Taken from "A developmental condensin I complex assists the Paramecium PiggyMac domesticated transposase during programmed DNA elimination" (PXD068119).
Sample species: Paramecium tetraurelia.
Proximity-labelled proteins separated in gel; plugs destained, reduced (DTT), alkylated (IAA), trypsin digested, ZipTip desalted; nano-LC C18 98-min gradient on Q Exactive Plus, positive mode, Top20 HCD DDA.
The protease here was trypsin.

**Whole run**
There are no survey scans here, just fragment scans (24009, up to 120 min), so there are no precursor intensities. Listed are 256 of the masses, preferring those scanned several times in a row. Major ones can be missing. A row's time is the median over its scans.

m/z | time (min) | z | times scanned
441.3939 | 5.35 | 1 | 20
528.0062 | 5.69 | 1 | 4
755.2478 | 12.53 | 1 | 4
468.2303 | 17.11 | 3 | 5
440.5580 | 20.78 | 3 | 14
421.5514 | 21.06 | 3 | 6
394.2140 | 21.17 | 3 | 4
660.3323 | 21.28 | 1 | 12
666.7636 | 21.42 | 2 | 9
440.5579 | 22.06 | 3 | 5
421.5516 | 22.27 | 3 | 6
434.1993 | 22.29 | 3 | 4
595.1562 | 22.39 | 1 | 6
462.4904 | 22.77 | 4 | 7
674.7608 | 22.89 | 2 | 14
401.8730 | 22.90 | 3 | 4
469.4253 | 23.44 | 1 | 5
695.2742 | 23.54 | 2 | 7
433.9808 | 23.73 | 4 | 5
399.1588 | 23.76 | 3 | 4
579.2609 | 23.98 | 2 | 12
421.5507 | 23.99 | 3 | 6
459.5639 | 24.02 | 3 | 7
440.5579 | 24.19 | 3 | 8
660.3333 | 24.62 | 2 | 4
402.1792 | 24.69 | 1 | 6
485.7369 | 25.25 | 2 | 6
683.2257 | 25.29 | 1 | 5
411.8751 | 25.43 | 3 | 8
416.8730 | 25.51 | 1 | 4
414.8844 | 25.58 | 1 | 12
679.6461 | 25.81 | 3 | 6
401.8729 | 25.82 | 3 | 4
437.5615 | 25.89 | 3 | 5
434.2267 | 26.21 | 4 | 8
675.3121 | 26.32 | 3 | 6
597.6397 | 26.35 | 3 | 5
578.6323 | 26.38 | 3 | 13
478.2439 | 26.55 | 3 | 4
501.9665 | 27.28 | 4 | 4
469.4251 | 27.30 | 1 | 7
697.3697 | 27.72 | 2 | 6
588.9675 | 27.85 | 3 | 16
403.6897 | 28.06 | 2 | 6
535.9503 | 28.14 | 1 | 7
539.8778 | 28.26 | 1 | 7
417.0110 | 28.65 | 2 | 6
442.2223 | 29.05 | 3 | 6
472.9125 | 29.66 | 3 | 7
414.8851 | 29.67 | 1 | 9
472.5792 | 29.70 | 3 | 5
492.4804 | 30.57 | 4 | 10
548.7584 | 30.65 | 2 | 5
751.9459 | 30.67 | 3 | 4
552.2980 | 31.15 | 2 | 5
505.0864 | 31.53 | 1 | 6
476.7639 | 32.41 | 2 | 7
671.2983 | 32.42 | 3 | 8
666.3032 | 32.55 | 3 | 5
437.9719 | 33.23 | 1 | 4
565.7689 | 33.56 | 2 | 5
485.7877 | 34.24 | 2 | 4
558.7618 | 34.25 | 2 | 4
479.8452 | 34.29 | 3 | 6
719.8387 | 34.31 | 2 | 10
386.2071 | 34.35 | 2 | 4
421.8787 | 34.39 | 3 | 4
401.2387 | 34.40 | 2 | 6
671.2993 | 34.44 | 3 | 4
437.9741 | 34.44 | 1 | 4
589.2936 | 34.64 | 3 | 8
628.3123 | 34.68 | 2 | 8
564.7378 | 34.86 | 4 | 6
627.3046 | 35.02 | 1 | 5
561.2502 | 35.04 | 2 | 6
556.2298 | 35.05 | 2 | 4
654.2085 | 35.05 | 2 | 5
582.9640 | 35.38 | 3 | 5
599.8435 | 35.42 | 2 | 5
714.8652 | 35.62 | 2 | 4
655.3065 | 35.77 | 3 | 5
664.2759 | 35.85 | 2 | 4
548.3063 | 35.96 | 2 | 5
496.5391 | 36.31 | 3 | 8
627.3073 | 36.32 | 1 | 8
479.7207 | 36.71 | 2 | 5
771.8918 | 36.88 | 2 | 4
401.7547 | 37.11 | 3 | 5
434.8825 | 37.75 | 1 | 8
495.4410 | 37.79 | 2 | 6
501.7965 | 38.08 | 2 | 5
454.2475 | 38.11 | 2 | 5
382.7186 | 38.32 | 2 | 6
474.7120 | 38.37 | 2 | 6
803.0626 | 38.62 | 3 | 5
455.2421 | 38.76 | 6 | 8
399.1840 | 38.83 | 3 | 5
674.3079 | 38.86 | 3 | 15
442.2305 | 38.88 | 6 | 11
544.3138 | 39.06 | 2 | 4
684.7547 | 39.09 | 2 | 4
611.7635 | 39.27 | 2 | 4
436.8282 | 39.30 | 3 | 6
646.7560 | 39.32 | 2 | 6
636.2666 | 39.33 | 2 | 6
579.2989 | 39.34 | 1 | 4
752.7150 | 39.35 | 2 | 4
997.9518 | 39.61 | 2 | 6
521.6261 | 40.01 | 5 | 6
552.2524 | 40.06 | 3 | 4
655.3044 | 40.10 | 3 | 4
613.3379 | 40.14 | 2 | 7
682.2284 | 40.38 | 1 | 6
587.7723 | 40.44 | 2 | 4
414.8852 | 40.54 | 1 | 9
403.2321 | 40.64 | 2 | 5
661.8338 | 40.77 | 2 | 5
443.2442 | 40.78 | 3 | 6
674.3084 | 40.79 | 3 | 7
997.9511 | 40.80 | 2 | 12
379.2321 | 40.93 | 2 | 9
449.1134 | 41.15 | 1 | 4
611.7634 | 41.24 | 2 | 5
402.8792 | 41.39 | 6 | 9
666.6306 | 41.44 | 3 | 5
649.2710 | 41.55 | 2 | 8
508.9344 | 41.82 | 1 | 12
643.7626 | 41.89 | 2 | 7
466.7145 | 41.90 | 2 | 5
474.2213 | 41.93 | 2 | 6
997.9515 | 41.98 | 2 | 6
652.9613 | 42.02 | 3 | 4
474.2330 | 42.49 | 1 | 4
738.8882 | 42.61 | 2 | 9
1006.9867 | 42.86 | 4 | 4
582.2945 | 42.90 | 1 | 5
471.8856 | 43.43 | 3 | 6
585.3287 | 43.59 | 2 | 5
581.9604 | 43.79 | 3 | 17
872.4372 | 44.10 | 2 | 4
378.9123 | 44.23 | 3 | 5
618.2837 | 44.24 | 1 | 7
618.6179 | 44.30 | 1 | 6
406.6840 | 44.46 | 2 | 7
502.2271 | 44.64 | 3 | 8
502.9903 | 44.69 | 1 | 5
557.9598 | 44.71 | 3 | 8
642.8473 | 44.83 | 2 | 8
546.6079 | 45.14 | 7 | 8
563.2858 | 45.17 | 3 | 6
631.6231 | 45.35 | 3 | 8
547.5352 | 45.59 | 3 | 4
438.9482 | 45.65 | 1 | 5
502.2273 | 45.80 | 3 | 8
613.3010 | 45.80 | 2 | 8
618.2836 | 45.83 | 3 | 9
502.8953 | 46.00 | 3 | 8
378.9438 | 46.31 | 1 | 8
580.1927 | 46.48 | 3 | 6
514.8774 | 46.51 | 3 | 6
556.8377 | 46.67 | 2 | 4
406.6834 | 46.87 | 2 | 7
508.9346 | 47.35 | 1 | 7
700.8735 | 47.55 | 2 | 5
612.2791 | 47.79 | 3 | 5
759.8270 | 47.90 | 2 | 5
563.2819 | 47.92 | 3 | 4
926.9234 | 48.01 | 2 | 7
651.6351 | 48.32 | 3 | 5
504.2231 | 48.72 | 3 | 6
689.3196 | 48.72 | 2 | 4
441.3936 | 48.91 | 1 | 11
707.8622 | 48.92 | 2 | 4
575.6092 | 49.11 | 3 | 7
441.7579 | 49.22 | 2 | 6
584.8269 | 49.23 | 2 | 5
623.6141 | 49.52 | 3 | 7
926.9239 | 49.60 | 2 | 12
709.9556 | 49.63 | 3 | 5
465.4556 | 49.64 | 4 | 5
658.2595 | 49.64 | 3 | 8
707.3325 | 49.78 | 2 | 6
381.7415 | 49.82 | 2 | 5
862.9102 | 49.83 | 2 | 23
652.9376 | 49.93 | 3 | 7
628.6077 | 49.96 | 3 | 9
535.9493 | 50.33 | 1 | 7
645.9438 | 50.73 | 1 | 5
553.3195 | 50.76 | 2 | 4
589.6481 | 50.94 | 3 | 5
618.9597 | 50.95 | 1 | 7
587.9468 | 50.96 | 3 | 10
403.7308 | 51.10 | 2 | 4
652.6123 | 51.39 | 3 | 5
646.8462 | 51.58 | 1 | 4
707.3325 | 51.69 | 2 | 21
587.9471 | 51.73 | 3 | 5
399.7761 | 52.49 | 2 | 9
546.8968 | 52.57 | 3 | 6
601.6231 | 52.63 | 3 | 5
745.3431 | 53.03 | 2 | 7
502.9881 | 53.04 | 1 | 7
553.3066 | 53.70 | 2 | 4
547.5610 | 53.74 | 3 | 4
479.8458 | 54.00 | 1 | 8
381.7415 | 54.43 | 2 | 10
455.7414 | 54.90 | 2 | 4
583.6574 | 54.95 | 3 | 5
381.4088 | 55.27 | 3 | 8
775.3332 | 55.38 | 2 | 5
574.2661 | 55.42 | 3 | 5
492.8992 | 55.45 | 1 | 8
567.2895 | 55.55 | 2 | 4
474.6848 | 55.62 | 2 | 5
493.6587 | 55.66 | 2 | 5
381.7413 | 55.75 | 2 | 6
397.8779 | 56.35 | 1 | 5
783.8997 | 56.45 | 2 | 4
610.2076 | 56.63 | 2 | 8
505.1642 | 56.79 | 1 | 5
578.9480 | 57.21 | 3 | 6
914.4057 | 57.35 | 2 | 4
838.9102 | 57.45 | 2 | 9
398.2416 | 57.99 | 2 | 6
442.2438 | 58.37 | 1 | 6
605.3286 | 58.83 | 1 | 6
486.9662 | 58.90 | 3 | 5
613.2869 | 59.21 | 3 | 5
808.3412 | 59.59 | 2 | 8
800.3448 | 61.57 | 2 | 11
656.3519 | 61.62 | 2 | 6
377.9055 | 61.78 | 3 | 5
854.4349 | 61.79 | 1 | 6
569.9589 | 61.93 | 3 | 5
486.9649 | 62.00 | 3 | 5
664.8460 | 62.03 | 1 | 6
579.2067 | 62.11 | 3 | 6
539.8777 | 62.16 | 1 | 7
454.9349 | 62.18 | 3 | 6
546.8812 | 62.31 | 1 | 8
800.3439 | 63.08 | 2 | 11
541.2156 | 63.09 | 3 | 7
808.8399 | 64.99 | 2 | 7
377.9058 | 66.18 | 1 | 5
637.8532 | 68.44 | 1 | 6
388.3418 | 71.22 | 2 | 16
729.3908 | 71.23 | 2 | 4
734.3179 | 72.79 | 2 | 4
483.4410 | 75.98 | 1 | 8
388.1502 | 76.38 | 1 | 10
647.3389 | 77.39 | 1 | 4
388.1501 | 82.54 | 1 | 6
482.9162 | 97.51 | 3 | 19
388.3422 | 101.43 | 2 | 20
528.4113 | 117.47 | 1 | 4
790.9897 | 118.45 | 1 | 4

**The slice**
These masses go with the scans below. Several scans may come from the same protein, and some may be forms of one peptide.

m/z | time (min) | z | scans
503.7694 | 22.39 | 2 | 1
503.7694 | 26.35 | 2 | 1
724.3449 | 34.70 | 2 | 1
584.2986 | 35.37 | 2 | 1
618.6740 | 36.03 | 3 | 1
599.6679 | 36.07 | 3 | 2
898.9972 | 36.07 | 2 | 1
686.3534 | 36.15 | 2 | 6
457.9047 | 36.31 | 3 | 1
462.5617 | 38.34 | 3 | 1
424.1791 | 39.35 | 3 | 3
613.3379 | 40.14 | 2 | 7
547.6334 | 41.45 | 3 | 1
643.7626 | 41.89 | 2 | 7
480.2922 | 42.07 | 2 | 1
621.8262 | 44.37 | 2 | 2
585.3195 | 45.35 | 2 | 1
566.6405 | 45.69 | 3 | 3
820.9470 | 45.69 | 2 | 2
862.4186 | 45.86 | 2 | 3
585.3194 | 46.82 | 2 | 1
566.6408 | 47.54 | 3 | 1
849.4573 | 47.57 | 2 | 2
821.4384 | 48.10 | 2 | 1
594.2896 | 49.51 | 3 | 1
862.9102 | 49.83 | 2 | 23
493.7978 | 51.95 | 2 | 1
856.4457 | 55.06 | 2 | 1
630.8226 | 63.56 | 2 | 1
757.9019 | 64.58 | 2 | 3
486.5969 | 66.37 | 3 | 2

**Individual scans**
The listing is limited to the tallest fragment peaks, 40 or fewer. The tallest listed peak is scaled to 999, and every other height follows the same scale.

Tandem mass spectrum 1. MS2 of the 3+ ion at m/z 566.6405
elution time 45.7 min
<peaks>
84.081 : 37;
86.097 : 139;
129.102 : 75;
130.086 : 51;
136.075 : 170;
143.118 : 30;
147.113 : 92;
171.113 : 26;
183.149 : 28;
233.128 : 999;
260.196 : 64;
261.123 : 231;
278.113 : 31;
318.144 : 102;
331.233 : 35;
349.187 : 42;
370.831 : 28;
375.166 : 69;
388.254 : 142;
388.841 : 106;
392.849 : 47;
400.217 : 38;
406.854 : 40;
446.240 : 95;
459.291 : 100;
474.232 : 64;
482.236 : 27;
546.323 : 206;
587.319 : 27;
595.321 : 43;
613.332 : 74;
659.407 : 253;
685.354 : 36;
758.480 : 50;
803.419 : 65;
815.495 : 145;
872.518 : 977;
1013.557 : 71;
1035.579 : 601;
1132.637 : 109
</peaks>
Best match: VASGEQLPLTQE(cam)QIK (40%)
Source protein: Uncharacterized protein (GSPATT00001876001, A0D718), if the peptide is right
Fragment annotation:
- 84.08: K-NH3 immonium
- 86.10: L/I immonium
- 129.10: y1-H2O
- 130.09: y1-NH3
- 143.12: a2
- 147.11: y1
- 171.11: b2
- 260.20: y2
- 388.25: y3
- 685.35: b7
- 803.42: y6
- 1013.56: y8

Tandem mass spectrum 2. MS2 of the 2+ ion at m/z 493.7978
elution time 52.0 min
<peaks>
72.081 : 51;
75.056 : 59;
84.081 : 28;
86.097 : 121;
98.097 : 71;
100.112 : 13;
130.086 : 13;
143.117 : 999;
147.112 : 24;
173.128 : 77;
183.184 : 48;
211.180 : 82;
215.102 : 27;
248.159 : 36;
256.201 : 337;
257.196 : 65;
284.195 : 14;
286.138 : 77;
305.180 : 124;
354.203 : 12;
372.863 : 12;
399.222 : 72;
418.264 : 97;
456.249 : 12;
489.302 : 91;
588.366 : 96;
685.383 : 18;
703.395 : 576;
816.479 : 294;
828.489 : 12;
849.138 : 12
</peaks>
Best match: (cam)-IIDVALGTK (85%)
Source protein: Uncharacterized protein (GSPATT00001876001, A0D718)
Fragment annotation:
- 72.08: V immonium
- 84.08: K-NH3 immonium
- 86.10: L/I immonium
- 130.09: y1-NH3
- 143.12: a1
- 147.11: y1
- 215.10: internal DV
- 248.16: y2
- 256.20: a2
- 284.20: b2
- 286.14: internal DVA
- 305.18: y3
- 399.22: b3
- 418.26: y4
- 489.30: y5
- 588.37: y6
- 685.38: y7-H2O
- 703.40: y7
- 816.48: y8

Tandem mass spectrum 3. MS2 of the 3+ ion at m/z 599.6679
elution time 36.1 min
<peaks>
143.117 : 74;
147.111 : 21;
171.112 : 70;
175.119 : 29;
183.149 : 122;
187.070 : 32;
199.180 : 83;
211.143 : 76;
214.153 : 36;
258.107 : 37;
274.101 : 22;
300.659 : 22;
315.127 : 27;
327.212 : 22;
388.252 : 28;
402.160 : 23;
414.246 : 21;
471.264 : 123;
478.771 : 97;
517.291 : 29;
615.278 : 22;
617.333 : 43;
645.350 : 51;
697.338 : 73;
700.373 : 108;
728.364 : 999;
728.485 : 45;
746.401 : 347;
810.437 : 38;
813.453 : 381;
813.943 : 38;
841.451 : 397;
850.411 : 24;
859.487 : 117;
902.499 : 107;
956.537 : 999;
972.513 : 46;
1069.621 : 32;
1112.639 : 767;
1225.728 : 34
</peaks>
Best match: RVASGEQLPLTQEQIK (99%)
Source protein: Uncharacterized protein (GSPATT00001876001, A0D718)
Fragment annotation:
- 143.12: internal VA-CO
- 147.11: y1
- 171.11: internal VA
- 183.15: internal LP-CO
- 187.07: internal GE
- 211.14: internal LP
- 258.11: internal EQ
- 274.10: internal SGE
- 300.66: b6 2+
- 315.13: internal GEQ
- 327.21: b3
- 388.25: y3
- 402.16: internal SGEQ
- 414.25: b4
- 471.26: b5
- 478.77: y8 2+
- 517.29: y4
- 645.35: y5
- 700.37: a7
- 728.36: b7
- 746.40: y6
- 813.45: a8
- 841.45: b8
- 859.49: y7
- 956.54: y8
- 1069.62: y9

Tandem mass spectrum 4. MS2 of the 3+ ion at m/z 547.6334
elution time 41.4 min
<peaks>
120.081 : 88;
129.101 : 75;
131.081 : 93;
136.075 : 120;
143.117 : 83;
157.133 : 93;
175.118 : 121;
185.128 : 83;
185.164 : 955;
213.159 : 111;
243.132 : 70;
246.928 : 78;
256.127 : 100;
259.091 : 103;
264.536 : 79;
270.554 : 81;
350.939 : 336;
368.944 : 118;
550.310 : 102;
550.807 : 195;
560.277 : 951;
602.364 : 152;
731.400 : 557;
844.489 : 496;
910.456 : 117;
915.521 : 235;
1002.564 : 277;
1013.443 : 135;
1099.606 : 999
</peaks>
Best match: VIEEAPSALEE(cam)KIR (65%); alternatively VIEEAPSALEEK(cam)IR (5%)
The site of the modification is ambiguous.
Source protein: Uncharacterized protein (GSPATT00001876001, A0D718), if the peptide is right
Fragment annotation for the leading candidate:
- 157.13: internal AL-CO
- 175.12: y1
- 185.13: internal AL
- 185.16: a2
- 213.16: b2
- 243.13: internal IE
- 256.13: internal APS
- 259.09: internal EE
- 550.31: y9 2+
- 602.36: y4
- 731.40: y5
- 844.49: y6
- 915.52: y7
- 1002.56: y8
- 1099.61: y9

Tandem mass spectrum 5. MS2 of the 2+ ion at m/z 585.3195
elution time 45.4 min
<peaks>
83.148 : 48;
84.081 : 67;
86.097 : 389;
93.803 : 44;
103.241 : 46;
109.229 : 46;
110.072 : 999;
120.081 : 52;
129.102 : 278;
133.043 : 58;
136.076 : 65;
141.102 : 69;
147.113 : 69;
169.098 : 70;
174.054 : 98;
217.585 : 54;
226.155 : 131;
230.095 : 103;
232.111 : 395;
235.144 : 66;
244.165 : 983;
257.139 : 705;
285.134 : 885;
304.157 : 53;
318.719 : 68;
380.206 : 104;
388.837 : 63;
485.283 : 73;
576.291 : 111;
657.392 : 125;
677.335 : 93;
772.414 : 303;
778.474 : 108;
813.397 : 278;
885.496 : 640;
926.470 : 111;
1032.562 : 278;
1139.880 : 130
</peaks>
Best match: HFLN(deam)SVNLPK (95%)
Source protein: Uncharacterized protein (GSPATT00001876001, A0D718)
Fragment annotation:
- 84.08: K-NH3 immonium
- 86.10: L/I immonium
- 110.07: H immonium
- 120.08: F immonium
- 129.10: y1-H2O
- 147.11: y1
- 226.16: y2-H2O
- 244.17: y2
- 257.14: a2
- 285.13: b2
- 380.21: b3-H2O
- 657.39: y6
- 772.41: y7
- 813.40: b7
- 885.50: y8
- 926.47: b8
- 1032.56: y9

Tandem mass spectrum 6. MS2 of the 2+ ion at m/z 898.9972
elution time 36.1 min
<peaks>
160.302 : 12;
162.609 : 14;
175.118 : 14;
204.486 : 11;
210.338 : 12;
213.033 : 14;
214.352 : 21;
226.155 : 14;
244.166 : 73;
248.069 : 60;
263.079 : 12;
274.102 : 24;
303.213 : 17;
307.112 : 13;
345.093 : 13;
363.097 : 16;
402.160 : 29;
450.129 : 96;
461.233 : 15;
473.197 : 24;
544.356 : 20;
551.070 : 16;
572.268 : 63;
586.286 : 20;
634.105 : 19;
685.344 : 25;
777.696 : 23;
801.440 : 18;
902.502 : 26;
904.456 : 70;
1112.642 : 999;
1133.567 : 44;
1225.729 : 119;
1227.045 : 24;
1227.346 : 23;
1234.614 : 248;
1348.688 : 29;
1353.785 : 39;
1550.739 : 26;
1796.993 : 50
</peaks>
Best match: VASGEQLPLTQEQIKR (90%)
Source protein: Uncharacterized protein (GSPATT00001876001, A0D718)
Fragment annotation:
- 175.12: y1
- 274.10: internal SGE
- 303.21: y2
- 402.16: internal SGEQ
- 544.36: y4
- 572.27: b6
- 685.34: b7
- 902.50: y7
- 1112.64: y9
- 1225.73: y10
- 1353.79: y11
- 1796.99: precursor

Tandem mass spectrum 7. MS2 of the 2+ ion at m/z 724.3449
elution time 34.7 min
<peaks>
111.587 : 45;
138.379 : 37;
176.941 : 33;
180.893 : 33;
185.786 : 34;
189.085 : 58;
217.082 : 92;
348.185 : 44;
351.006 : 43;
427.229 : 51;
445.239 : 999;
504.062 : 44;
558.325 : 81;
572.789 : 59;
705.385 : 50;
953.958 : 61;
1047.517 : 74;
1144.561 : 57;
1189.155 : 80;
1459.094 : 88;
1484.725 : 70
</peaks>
Best match: SESPNNNFLPGSGK (99%)
Source protein: Uncharacterized protein (GSPATT00001876001, A0D718)
Fragment annotation:
- 189.09: a2
- 217.08: b2
- 348.19: y4
- 427.23: y5-H2O
- 445.24: y5
- 558.33: y6
- 572.79: y11 2+
- 705.39: y7
- 1047.52: y10
- 1144.56: y11

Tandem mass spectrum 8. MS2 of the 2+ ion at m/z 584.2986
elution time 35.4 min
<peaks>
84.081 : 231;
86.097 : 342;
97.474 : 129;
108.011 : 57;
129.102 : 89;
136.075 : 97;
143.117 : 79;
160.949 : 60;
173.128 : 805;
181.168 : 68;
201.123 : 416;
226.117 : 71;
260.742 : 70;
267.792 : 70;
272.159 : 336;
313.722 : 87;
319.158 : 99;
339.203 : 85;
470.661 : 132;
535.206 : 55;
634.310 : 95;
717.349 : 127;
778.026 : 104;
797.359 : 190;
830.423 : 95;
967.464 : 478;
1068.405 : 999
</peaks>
Best match: TVAVYSDID(cam)K (65%); alternatively TVAVYSD(cam)IDK (5%)
The site of the modification is ambiguous.
Source protein: Uncharacterized protein (GSPATT00001876001, A0D718), if the peptide is right
Fragment annotation for the leading candidate:
- 84.08: K-NH3 immonium
- 86.10: L/I immonium
- 129.10: y1-H2O
- 136.08: Y immonium
- 173.13: a2
- 201.12: b2
- 272.16: b3
- 319.16: y2
- 634.31: y5
- 797.36: y6
- 967.46: y8

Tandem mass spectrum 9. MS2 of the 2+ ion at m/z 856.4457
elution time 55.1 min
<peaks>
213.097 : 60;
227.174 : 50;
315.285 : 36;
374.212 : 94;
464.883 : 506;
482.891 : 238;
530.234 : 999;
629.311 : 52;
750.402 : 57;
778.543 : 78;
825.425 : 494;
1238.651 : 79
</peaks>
Best match: IIM(ox)TNAQVPVVPGYHG (90%)
Source protein: Uncharacterized protein (GSPATT00001876001, A0D718)
Fragment annotation:
- 213.10: y2
- 227.17: b2
- 374.21: b3
- 530.23: y5
- 629.31: y6
- 825.43: y8

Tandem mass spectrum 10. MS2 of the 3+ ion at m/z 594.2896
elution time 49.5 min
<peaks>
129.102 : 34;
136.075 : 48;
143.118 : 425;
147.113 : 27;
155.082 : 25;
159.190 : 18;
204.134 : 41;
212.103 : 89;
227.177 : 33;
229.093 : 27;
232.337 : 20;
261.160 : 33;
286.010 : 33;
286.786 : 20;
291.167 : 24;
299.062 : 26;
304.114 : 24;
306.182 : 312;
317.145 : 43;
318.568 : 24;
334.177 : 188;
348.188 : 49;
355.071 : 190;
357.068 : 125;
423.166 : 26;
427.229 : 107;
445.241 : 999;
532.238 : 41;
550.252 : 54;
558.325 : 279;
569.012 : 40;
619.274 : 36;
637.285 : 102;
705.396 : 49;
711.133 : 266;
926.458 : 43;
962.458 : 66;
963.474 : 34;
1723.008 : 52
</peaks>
Relative to scan 7, this peptide measures about 333.17 Da heavier. Recurring here: scan 7's y4, y5, y6 and y7. Moved by the same mass: that scan's b2 to 550.25 (b4 here).
Best match: (cam)-IYSESPNNNFLPGSGK (70%)
Source protein: Uncharacterized protein (GSPATT00001876001, A0D718), if the peptide is right
Fragment annotation:
- 129.10: y1-H2O
- 136.08: Y immonium
- 143.12: a1
- 147.11: y1
- 155.08: internal PG
- 204.13: y2
- 212.10: internal PN
- 229.09: internal NN
- 261.16: internal FL
- 291.17: y3
- 304.11: internal SES
- 306.18: a2
- 334.18: b2
- 348.19: y4
- 427.23: y5-H2O
- 445.24: y5
- 532.24: b4-H2O
- 550.25: b4
- 558.33: y6
- 619.27: b5-H2O
- 637.29: b5
- 705.40: y7

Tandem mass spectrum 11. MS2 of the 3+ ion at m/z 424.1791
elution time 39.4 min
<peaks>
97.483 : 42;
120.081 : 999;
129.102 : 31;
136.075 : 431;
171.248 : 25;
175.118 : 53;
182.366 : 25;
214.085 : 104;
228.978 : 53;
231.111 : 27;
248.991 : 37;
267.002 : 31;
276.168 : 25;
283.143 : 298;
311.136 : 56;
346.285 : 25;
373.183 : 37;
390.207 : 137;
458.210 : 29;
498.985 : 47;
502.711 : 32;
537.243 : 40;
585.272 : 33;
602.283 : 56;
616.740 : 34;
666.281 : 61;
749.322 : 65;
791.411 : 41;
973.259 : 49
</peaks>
Best match: FYFM(ox)EM(ox)NTR (99%)
Source protein: Uncharacterized protein (GSPATT00001876001, A0D718)
Fragment annotation:
- 120.08: F immonium
- 136.08: Y immonium
- 175.12: y1
- 276.17: y2
- 283.14: a2
- 311.14: b2
- 373.18: y3-NH3
- 390.21: y3
- 458.21: b3
- 537.24: y4
- 602.28: y5-CH4SO
- 666.28: y5
- 749.32: y6-CH4SO

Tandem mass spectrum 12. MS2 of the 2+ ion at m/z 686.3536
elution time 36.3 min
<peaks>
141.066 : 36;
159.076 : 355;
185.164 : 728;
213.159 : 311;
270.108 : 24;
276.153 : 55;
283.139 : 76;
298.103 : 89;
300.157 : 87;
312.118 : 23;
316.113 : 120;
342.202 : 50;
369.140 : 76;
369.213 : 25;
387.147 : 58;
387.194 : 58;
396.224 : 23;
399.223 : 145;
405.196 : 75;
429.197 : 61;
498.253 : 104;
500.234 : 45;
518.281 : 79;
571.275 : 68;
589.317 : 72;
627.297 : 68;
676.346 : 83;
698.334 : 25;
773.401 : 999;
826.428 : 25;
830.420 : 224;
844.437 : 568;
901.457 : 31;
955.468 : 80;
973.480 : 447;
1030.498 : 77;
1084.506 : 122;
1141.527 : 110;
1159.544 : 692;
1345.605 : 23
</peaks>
Best match: VIE(cam)EAPSALEEK (75%)
Source protein: Uncharacterized protein (GSPATT00001876001, A0D718), if the peptide is right
Fragment annotation:
- 141.07: internal SA-H2O
- 159.08: internal SA
- 185.16: a2
- 213.16: b2
- 276.15: y2
- 298.10: internal E(cam)E-H2O
- 300.16: internal IE(cam)
- 316.11: internal E(cam)E
- 369.14: internal E(cam)EA-H2O
- 369.21: internal PSAL
- 387.15: internal E(cam)EA
- 399.22: b3
- 405.20: y3
- 429.20: internal IE(cam)E
- 498.25: internal PSALE
- 500.23: internal IE(cam)EA
- 518.28: y4
- 571.28: y10-H2O 2+
- 589.32: y5
- 627.30: internal PSALEE
- 676.35: y6
- 773.40: y7
- 826.43: y8-H2O
- 844.44: y8
- 955.47: y9-H2O
- 973.48: y9
- 1141.53: y10-H2O
- 1159.54: y10

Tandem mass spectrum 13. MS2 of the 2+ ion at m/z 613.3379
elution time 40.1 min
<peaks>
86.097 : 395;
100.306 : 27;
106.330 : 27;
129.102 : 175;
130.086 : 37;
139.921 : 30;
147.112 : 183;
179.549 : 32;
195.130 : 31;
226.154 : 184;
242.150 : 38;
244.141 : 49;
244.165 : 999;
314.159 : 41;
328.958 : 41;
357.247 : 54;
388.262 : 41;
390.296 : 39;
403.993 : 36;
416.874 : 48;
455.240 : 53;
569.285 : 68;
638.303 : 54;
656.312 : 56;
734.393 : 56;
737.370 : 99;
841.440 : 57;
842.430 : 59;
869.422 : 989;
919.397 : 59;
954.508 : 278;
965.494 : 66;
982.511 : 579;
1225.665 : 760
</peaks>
Best match: (cam)-HFLNSVNLPK (40%); alternatively H(cam)FLNSVNLPK (35%)
The site of the modification is ambiguous.
Source protein: Uncharacterized protein (GSPATT00001876001, A0D718), if the peptide is right
Fragment annotation for the leading candidate:
- 86.10: L/I immonium
- 129.10: y1-H2O
- 130.09: y1-NH3
- 147.11: y1
- 226.15: y2-H2O
- 244.17: y2
- 314.16: a2
- 357.25: y3
- 455.24: b3
- 569.29: b4
- 638.30: b5-H2O
- 656.31: b5
- 737.37: b6-H2O
- 869.42: b7
- 954.51: a8
- 982.51: b8
- 1225.67: precursor

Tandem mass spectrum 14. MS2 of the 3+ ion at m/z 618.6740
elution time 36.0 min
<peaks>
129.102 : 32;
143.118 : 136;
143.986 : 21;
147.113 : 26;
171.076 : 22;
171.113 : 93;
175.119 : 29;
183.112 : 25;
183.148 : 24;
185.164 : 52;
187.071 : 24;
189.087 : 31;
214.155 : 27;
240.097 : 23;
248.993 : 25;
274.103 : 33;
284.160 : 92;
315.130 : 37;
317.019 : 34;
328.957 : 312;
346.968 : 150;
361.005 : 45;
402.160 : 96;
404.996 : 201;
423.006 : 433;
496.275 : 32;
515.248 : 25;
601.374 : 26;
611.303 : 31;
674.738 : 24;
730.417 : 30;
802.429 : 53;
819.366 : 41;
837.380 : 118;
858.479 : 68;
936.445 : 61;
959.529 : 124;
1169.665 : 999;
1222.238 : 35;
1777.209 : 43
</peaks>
Best match: VASGEQLPLTQEQIK(cam)R (25%); alternatively VASGEQLPLTQE(cam)QIKR (15%)
The site of the modification is ambiguous.
Source protein: Uncharacterized protein (GSPATT00001876001, A0D718), if the peptide is right
Fragment annotation for the leading candidate:
- 143.12: a2
- 171.11: b2
- 175.12: y1
- 187.07: internal GE
- 274.10: internal SGE
- 315.13: internal GEQ
- 402.16: internal SGEQ
- 601.37: y4
- 730.42: y5
- 858.48: y6
- 959.53: y7
- 1169.67: y9

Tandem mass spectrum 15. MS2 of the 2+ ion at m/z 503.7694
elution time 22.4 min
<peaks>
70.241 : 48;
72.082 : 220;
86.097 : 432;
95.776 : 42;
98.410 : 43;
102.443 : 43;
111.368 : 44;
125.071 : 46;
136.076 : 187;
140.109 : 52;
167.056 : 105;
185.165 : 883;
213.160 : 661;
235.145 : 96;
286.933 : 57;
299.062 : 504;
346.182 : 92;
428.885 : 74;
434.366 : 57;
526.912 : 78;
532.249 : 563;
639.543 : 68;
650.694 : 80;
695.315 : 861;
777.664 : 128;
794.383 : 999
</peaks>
Best match: LVVYGE(cam)NR (30%)
Source protein: Uncharacterized protein (GSPATT00001876001, A0D718), if the peptide is right
Fragment annotation:
- 72.08: V immonium
- 86.10: L/I immonium
- 136.08: Y immonium
- 185.17: a2
- 213.16: b2
- 532.25: y4
- 695.32: y5
- 794.38: y6

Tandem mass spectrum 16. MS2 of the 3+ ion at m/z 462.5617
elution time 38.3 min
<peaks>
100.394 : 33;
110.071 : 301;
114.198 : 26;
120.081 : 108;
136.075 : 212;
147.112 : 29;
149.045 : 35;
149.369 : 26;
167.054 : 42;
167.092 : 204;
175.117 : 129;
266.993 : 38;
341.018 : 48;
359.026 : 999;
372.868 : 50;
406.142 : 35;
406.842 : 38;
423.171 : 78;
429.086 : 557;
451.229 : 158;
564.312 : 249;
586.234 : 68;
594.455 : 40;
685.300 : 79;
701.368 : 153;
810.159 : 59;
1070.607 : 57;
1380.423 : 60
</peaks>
Best match: (cam)-HNNYVHLFER (45%); alternatively H(cam)NNYVHLFER (30%)
The site of the modification is ambiguous.
Source protein: Uncharacterized protein (GSPATT00001876001, A0D718), if the peptide is right
Fragment annotation for the leading candidate:
- 110.07: H immonium
- 120.08: F immonium
- 136.08: Y immonium
- 167.09: a1
- 175.12: y1
- 406.14: b3-NH3
- 423.17: b3
- 451.23: y3
- 564.31: y4
- 586.23: b4
- 685.30: b5
- 701.37: y5

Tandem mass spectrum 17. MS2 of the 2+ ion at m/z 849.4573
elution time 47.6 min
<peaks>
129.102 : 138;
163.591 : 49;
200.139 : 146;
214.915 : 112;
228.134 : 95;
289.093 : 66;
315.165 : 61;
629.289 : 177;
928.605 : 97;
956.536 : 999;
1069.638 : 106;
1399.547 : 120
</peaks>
Best match: (cam)-VASGEQLPLTQEQIK (35%)
Source protein: Uncharacterized protein (GSPATT00001876001, A0D718), if the peptide is right
Fragment annotation:
- 129.10: a1
- 200.14: a2
- 228.13: b2
- 315.17: b3
- 629.29: b6
- 956.54: y8
- 1069.64: y9

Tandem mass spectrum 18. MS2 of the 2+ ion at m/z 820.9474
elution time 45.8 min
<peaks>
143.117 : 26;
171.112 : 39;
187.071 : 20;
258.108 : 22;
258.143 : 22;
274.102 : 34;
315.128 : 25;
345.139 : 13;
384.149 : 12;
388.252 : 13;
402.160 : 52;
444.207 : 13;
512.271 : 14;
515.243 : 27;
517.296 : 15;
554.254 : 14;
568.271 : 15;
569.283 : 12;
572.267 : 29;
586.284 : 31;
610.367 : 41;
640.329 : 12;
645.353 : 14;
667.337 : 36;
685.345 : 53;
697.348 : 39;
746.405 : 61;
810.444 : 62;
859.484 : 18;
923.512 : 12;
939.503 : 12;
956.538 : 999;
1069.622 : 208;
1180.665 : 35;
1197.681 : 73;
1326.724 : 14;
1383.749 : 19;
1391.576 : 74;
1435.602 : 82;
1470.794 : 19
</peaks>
Compared with scan 6, this peptide measures about 156.10 Da lighter. Shared peaks include scan 6's b6 and b7. Shifted by that mass: that scan's y4 to 388.25 (y3 here), y7 to 746.41 (y6 here), y9 to 956.54 (y8 here), y10 to 1069.62 (y9 here), y11 to 1197.68 (y10 here).
Best match: VASGEQLPLTQEQIK (99%)
Source protein: Uncharacterized protein (GSPATT00001876001, A0D718)
Fragment annotation:
- 143.12: a2
- 171.11: b2
- 187.07: internal GE
- 258.11: internal EQ
- 258.14: b3
- 274.10: internal SGE
- 315.13: internal GEQ
- 345.14: internal ASGE
- 388.25: y3
- 402.16: internal SGEQ
- 444.21: b5
- 517.30: y4
- 554.25: b6-H2O
- 572.27: b6
- 645.35: y5
- 667.34: b7-H2O
- 685.35: b7
- 697.35: internal PLTQEQ
- 746.41: y6
- 859.48: y7
- 939.50: y8-NH3
- 956.54: y8
- 1069.62: y9
- 1180.67: y10-NH3
- 1197.68: y10
- 1326.72: y11
- 1383.75: y12
- 1470.79: y13

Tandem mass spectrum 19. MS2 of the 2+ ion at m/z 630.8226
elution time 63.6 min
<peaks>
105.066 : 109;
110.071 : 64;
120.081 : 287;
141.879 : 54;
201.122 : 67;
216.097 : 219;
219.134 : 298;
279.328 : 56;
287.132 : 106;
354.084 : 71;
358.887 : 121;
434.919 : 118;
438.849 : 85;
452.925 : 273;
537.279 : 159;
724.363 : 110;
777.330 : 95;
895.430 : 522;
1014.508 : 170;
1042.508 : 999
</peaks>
Best match: SQAIHPGFGFLS (85%)
Source protein: Uncharacterized protein (GSPATT00001876001, A0D718)
Fragment annotation:
- 110.07: H immonium
- 120.08: F immonium
- 201.12: y2-H2O
- 216.10: b2
- 219.13: y2
- 287.13: b3
- 537.28: b5
- 724.36: y7
- 895.43: b9
- 1014.51: a10
- 1042.51: b10

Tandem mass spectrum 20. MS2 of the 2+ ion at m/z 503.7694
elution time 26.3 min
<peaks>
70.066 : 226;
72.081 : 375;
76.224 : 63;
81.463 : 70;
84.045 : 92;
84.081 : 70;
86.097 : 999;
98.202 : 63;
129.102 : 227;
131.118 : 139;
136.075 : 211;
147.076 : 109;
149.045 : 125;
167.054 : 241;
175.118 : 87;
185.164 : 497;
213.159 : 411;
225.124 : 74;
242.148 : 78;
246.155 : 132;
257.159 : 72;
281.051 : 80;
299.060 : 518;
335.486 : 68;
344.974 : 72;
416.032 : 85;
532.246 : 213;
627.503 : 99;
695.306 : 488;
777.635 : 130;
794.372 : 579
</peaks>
Best match: LVVYGE(cam)NR (70%)
Source protein: Uncharacterized protein (GSPATT00001876001, A0D718), if the peptide is right
Fragment annotation:
- 72.08: V immonium
- 86.10: L/I immonium
- 136.08: Y immonium
- 175.12: y1
- 185.16: a2
- 213.16: b2
- 532.25: y4
- 695.31: y5
- 794.37: y6

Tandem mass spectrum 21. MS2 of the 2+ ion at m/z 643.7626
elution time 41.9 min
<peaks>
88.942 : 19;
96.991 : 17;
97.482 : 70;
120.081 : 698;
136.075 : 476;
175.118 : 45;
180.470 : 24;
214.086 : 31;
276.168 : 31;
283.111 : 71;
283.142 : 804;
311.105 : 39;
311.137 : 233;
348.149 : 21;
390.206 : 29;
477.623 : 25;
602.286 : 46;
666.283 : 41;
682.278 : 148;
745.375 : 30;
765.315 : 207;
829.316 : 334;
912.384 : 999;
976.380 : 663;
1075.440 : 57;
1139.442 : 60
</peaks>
Against scan 11, this peptide measures about 16.00 Da heavier. Shared peaks include that scan's b2, y1, y2 and y3. Shifted by that mass: scan 11's y5 to 682.28.
Best match: FYFM(ox)EM(diox)NTR (90%)
Source protein: Uncharacterized protein (GSPATT00001876001, A0D718)
Fragment annotation:
- 120.08: F immonium
- 136.08: Y immonium
- 175.12: y1
- 276.17: y2
- 283.14: a2
- 311.14: b2
- 390.21: y3
- 682.28: y5
- 765.32: y6-CH4SO
- 829.32: y6
- 912.38: y7-CH4SO
- 976.38: y7
- 1075.44: y8-CH4SO
- 1139.44: y8

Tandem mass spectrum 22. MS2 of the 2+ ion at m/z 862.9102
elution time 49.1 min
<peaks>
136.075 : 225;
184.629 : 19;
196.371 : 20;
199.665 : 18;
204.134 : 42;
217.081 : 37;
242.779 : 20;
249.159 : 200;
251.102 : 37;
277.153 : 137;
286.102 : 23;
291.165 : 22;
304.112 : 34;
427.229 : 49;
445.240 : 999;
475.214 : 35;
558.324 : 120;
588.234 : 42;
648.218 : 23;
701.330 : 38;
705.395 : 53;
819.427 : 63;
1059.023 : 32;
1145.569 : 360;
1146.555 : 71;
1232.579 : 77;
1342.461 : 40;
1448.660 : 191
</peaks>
Against scan 7, this peptide measures about 277.13 Da heavier. Recurring here: scan 7's y5, y6 and y7.
Best match: IYSESPNN(deam)NFLPGSGK (55%); alternatively IYSESPN(deam)NNFLPGSGK (30%); alternatively IYSESPNNN(deam)FLPGSGK (10%)
The site of the modification is ambiguous.
Source protein: Uncharacterized protein (GSPATT00001876001, A0D718)
Fragment annotation for the leading candidate:
- 136.08: Y immonium
- 204.13: y2
- 217.08: internal SE
- 249.16: a2
- 251.10: internal YS
- 277.15: b2
- 286.10: internal SES-H2O
- 291.17: y3
- 304.11: internal SES
- 427.23: y5-H2O
- 445.24: y5
- 475.21: b4-H2O
- 558.32: y6
- 705.40: y7
- 819.43: y8
- 1145.57: y11
- 1232.58: y12
- 1448.66: y14

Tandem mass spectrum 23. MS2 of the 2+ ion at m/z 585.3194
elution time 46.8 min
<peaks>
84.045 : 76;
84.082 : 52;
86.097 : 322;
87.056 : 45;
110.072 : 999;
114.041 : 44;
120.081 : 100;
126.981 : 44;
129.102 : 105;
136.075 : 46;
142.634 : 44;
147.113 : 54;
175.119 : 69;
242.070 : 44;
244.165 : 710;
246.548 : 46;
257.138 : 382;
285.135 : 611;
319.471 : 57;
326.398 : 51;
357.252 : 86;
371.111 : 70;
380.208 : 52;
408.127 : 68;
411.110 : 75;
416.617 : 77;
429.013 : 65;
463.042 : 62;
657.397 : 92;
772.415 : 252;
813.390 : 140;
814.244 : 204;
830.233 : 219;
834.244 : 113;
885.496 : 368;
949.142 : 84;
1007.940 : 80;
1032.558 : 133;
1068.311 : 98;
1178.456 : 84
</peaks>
The same precursor as scan 5. Shared peaks include that scan's b2, b7, y1, y2, y6, y7, y8 and y9.
Best match: HFLN(deam)SVNLPK (80%); alternatively HFLNSVN(deam)LPK (15%)
The site of the modification is ambiguous.
Source protein: Uncharacterized protein (GSPATT00001876001, A0D718)
Fragment annotation for the leading candidate:
- 84.08: K-NH3 immonium
- 86.10: L/I immonium
- 87.06: N immonium
- 110.07: H immonium
- 120.08: F immonium
- 129.10: y1-H2O
- 147.11: y1
- 244.17: y2
- 257.14: a2
- 285.14: b2
- 357.25: y3
- 380.21: b3-H2O
- 657.40: y6
- 772.42: y7
- 813.39: b7
- 885.50: y8
- 1032.56: y9

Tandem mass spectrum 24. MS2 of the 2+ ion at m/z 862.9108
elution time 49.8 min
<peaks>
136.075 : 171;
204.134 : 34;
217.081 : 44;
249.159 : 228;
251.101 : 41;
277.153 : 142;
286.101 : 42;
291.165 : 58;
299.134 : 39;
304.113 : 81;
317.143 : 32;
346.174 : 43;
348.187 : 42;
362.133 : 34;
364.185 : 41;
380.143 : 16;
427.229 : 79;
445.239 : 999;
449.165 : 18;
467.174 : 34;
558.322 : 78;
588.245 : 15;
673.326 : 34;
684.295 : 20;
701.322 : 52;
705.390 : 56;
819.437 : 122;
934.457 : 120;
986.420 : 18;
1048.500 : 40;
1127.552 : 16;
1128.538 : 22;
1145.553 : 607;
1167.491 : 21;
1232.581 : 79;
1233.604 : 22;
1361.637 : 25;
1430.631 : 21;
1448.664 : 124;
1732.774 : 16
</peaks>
Against scan 7, this peptide measures about 277.13 Da heavier. The peaks in common include scan 7's y4, y5, y6 and y7.
Best match: IYSESPNN(deam)NFLPGSGK (95%)
Source protein: Uncharacterized protein (GSPATT00001876001, A0D718)
Fragment annotation:
- 136.08: Y immonium
- 204.13: y2
- 217.08: internal SE
- 249.16: a2
- 251.10: internal YS
- 277.15: b2
- 286.10: internal SES-H2O
- 291.17: y3
- 299.13: internal SPN
- 304.11: internal SES
- 346.17: b3-H2O
- 348.19: y4
- 362.13: internal YSE-H2O
- 364.19: b3
- 380.14: internal YSE
- 427.23: y5-H2O
- 445.24: y5
- 467.17: internal YSES
- 558.32: y6
- 701.32: internal PNN(deam)NFL
- 705.39: y7
- 819.44: y8
- 934.46: y9
- 1048.50: y10
- 1127.55: y11-H2O
- 1128.54: y11-NH3
- 1145.55: y11
- 1167.49: b10
- 1232.58: y12
- 1361.64: y13
- 1448.66: y14

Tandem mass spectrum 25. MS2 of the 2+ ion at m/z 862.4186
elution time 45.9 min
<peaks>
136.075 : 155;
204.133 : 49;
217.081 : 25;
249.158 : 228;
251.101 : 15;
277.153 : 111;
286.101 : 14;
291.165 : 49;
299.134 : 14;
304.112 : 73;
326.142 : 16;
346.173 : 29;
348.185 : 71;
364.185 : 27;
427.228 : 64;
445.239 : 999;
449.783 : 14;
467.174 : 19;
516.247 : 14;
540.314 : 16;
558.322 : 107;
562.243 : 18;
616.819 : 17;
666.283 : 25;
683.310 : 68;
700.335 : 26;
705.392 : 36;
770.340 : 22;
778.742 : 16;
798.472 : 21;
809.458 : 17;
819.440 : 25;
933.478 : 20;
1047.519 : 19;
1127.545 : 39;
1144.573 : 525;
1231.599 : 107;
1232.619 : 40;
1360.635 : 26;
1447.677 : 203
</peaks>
Compared with scan 24, the neutral mass is about 0.98 Da lighter. Shared peaks include that scan's b3, y2, y3, y4, y5, y6, y7 and y8. Shifted by that mass: that scan's y9 to 933.48, y10 to 1047.52, y11 to 1144.57, y12 to 1231.60, y13 to 1360.64.
Best match: IYSESPNNNFLPGSGK (99%)
Source protein: Uncharacterized protein (GSPATT00001876001, A0D718)
Fragment annotation:
- 136.08: Y immonium
- 204.13: y2
- 217.08: internal SE
- 249.16: a2
- 251.10: internal YS
- 277.15: b2
- 286.10: internal SES-H2O
- 291.17: y3
- 299.13: internal SPN
- 304.11: internal SES
- 326.14: internal PNN
- 346.17: b3-H2O
- 348.19: y4
- 364.19: b3
- 427.23: y5-H2O
- 445.24: y5
- 467.17: internal YSES
- 540.31: y6-H2O
- 558.32: y6
- 562.24: b5-H2O
- 700.34: internal PNNNFL
- 705.39: y7
- 819.44: y8
- 933.48: y9
- 1047.52: y10
- 1127.55: y11-NH3
- 1144.57: y11
- 1231.60: y12
- 1360.64: y13
- 1447.68: y14

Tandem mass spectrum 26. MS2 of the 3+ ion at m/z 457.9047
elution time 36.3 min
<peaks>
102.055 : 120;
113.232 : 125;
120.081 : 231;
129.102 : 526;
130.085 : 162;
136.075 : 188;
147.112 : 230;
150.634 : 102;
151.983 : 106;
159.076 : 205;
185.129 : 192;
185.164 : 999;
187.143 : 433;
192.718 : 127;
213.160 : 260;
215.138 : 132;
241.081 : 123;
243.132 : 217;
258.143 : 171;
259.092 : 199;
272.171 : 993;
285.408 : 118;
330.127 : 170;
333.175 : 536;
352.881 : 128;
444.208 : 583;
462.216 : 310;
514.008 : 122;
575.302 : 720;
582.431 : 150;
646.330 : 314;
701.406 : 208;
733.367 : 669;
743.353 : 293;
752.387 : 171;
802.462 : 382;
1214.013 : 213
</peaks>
Best match: VIEEAPSALEE(cam)K (50%); alternatively VIEEAPSALE(cam)EK (25%)
The site of the modification is ambiguous.
Source protein: Uncharacterized protein (GSPATT00001876001, A0D718), if the peptide is right
Fragment annotation for the leading candidate:
- 102.06: E immonium
- 129.10: y1-H2O
- 130.09: y1-NH3
- 147.11: y1
- 159.08: internal SA
- 185.13: internal AL
- 185.16: a2
- 213.16: b2
- 215.14: internal IE-CO
- 241.08: internal EE-H2O
- 243.13: internal IE
- 259.09: internal EE
- 330.13: internal EEA
- 333.18: y2
- 444.21: y3-H2O
- 462.22: y3
- 575.30: y4
- 646.33: y5
- 733.37: y6

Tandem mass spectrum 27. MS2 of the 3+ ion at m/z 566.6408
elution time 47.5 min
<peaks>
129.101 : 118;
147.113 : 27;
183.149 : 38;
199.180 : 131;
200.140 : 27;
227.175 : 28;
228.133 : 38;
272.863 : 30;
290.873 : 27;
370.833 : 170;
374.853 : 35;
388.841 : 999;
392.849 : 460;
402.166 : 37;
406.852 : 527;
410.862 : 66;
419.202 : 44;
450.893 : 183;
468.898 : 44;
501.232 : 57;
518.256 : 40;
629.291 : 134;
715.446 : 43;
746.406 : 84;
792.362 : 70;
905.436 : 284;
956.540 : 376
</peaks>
Best match: (cam)-VASGEQLPLTQEQIK (35%)
Source protein: Uncharacterized protein (GSPATT00001876001, A0D718), if the peptide is right
Fragment annotation:
- 129.10: a1
- 147.11: y1
- 200.14: a2
- 228.13: b2
- 402.17: internal SGEQ
- 501.23: b5
- 629.29: b6
- 746.41: y6
- 956.54: y8

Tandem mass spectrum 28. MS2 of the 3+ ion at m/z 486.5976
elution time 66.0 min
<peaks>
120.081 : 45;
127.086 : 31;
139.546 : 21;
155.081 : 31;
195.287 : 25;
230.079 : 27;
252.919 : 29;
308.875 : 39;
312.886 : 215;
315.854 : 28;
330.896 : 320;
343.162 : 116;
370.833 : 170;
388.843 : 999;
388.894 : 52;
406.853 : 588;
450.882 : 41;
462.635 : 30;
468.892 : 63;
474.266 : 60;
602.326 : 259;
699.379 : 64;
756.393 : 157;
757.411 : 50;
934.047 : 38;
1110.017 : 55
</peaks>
Best match: NDIIFVGPGADAIR (90%)
Source protein: Uncharacterized protein (GSPATT00001876001, A0D718)
Fragment annotation:
- 120.08: F immonium
- 230.08: b2
- 343.16: b3
- 474.27: y4
- 602.33: y6
- 699.38: y7
- 756.39: y8

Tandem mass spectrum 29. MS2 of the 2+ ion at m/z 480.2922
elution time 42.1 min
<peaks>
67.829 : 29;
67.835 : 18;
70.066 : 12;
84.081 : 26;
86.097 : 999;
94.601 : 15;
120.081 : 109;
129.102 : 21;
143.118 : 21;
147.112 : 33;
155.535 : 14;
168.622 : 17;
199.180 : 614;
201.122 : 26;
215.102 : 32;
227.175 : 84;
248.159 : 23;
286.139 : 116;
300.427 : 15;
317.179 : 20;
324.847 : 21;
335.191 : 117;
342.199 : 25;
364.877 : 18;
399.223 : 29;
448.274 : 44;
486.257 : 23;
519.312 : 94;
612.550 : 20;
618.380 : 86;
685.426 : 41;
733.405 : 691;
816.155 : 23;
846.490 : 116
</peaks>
Best match: IIDVALSTK (99%)
Source protein: a variant or close relative of Uncharacterized protein (GSPATT00001876001, A0D718)
Fragment annotation:
- 84.08: K-NH3 immonium
- 86.10: L/I immonium
- 129.10: y1-H2O
- 147.11: y1
- 199.18: a2
- 201.12: internal LS
- 215.10: internal DV
- 227.18: b2
- 248.16: y2
- 286.14: internal DVA
- 317.18: y3-H2O
- 335.19: y3
- 342.20: b3
- 399.22: internal IDVA
- 448.27: y4
- 519.31: y5
- 618.38: y6
- 733.41: y7
- 846.49: y8

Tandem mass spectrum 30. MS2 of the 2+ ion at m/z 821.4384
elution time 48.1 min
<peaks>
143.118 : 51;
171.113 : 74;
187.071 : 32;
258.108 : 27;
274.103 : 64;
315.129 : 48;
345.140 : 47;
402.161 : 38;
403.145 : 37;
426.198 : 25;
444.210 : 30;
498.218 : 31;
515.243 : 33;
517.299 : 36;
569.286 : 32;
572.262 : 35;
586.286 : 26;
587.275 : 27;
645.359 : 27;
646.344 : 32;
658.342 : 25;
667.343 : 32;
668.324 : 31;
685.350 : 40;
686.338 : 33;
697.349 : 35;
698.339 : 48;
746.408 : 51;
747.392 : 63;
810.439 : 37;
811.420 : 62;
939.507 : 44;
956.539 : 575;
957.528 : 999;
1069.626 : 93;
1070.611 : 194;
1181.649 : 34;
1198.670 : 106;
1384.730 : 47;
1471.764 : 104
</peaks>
Against scan 18, this peptide measures about 0.98 Da heavier. Shared peaks include that scan's b2, b5, b6, b7 and y4. Shifted by that mass: that scan's y5 to 646.34, y6 to 747.39, y8 to 957.53, y9 to 1070.61, y10 to 1198.67.
Best match: VASGEQLPLTQ(deam)EQIK (90%)
Source protein: Uncharacterized protein (GSPATT00001876001, A0D718)
Fragment annotation:
- 143.12: a2
- 171.11: b2
- 187.07: internal GE
- 258.11: internal EQ
- 274.10: internal SGE
- 315.13: internal GEQ
- 345.14: internal ASGE
- 402.16: internal SGEQ
- 426.20: b5-H2O
- 444.21: b5
- 517.30: y4
- 572.26: b6
- 646.34: y5
- 667.34: b7-H2O
- 668.32: b7-NH3
- 685.35: b7
- 698.34: internal PLTQ(deam)EQ
- 747.39: y6
- 939.51: y8-H2O
- 957.53: y8
- 1070.61: y9
- 1181.65: y10-NH3
- 1198.67: y10
- 1384.73: y12
- 1471.76: y13

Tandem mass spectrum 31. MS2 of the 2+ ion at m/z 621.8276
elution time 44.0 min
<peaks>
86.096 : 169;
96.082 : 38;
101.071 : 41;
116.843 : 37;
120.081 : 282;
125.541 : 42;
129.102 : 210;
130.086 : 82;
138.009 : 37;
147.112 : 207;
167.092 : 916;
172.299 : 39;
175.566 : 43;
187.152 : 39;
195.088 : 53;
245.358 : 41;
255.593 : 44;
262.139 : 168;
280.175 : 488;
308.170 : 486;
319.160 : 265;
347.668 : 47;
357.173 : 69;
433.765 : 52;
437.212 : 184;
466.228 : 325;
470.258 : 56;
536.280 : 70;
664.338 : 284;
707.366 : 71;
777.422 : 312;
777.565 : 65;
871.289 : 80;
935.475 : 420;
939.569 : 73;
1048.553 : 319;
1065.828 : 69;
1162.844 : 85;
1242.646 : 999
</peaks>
Best match: H(cam)IEVQIFGDK (80%); alternatively (cam)-HIEVQIFGDK (10%)
The site of the modification is ambiguous.
Source protein: Uncharacterized protein (GSPATT00001876001, A0D718)
Fragment annotation for the leading candidate:
- 86.10: L/I immonium
- 101.07: Q immonium
- 120.08: F immonium
- 129.10: y1-H2O
- 130.09: y1-NH3
- 147.11: y1
- 167.09: a1
- 262.14: y2
- 280.18: a2
- 308.17: b2
- 319.16: y3
- 357.17: internal EVQ
- 437.21: b3
- 466.23: y4
- 470.26: internal IEVQ
- 536.28: b4
- 664.34: b5
- 707.37: y6
- 777.42: b6
- 935.48: y8
- 1048.55: y9
- 1242.65: precursor

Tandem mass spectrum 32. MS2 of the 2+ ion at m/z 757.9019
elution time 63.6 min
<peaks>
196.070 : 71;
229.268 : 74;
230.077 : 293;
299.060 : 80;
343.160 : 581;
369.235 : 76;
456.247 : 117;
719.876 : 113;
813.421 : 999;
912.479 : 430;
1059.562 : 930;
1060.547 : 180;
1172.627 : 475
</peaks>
Best match: NDIIFVGPGAD(cam)AIR (35%)
Source protein: Uncharacterized protein (GSPATT00001876001, A0D718), if the peptide is right
Fragment annotation:
- 230.08: b2
- 343.16: b3
- 456.25: b4
- 813.42: y8
- 912.48: y9
- 1059.56: y10
- 1172.63: y11

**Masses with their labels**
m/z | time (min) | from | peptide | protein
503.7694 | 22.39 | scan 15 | LVVYGE(cam)NR (only a guess) | Uncharacterized protein (A0D718), if the peptide is right
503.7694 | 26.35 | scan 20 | LVVYGE(cam)NR (uncertain) | Uncharacterized protein (A0D718), if the peptide is right
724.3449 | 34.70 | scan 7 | SESPNNNFLPGSGK | Uncharacterized protein (A0D718)
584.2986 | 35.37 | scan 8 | TVAVYSDID(cam)K (uncertain) | Uncharacterized protein (A0D718), if the peptide is right
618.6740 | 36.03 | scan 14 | VASGEQLPLTQEQIK(cam)R (only a guess) | Uncharacterized protein (A0D718), if the peptide is right
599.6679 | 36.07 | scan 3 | RVASGEQLPLTQEQIK | Uncharacterized protein (A0D718)
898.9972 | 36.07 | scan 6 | VASGEQLPLTQEQIKR | Uncharacterized protein (A0D718)
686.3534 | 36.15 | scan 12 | VIE(cam)EAPSALEEK (uncertain) | Uncharacterized protein (A0D718), if the peptide is right
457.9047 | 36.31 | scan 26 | VIEEAPSALEE(cam)K (only a guess) | Uncharacterized protein (A0D718), if the peptide is right
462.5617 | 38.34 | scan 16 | (cam)-HNNYVHLFER (only a guess) | Uncharacterized protein (A0D718), if the peptide is right
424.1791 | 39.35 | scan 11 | FYFM(ox)EM(ox)NTR | Uncharacterized protein (A0D718)
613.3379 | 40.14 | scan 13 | (cam)-HFLNSVNLPK (only a guess) | Uncharacterized protein (A0D718), if the peptide is right
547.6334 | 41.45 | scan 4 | VIEEAPSALEE(cam)KIR (uncertain) | Uncharacterized protein (A0D718), if the peptide is right
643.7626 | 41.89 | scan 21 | FYFM(ox)EM(diox)NTR | Uncharacterized protein (A0D718)
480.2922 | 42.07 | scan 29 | IIDVALSTK | a variant or close relative of Uncharacterized protein (A0D718)
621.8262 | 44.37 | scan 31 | H(cam)IEVQIFGDK (site uncertain) | Uncharacterized protein (A0D718)
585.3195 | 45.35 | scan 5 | HFLN(deam)SVNLPK | Uncharacterized protein (A0D718)
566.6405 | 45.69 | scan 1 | VASGEQLPLTQE(cam)QIK (only a guess) | Uncharacterized protein (A0D718), if the peptide is right
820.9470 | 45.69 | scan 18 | VASGEQLPLTQEQIK | Uncharacterized protein (A0D718)
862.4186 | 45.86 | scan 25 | IYSESPNNNFLPGSGK | Uncharacterized protein (A0D718)
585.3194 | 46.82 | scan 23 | HFLN(deam)SVNLPK (site uncertain) | Uncharacterized protein (A0D718)
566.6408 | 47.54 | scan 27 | (cam)-VASGEQLPLTQEQIK (only a guess) | Uncharacterized protein (A0D718), if the peptide is right
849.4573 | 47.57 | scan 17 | (cam)-VASGEQLPLTQEQIK (only a guess) | Uncharacterized protein (A0D718), if the peptide is right
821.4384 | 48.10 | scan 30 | VASGEQLPLTQ(deam)EQIK | Uncharacterized protein (A0D718)
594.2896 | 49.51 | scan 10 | (cam)-IYSESPNNNFLPGSGK (uncertain) | Uncharacterized protein (A0D718), if the peptide is right
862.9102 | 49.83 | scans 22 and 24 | IYSESPNN(deam)NFLPGSGK | Uncharacterized protein (A0D718)
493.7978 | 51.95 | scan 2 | (cam)-IIDVALGTK | Uncharacterized protein (A0D718)
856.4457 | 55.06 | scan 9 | IIM(ox)TNAQVPVVPGYHG | Uncharacterized protein (A0D718)
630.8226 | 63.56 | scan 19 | SQAIHPGFGFLS | Uncharacterized protein (A0D718)
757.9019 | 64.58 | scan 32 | NDIIFVGPGAD(cam)AIR (only a guess) | Uncharacterized protein (A0D718), if the peptide is right
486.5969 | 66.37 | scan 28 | NDIIFVGPGADAIR | Uncharacterized protein (A0D718)

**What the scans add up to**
- Scans 2, 3, 5, 6, 7, 9, 11, 18, 19, 21, 22, 23, 24, 25, 28, 29, 30 and 31: 13 peptides of Uncharacterized protein (GSPATT00001876001, A0D718) or of its close relatives. Scans 1, 4, 8, 10, 12, 13, 14, 15, 16, 17, 20, 26, 27 and 32 may belong here too.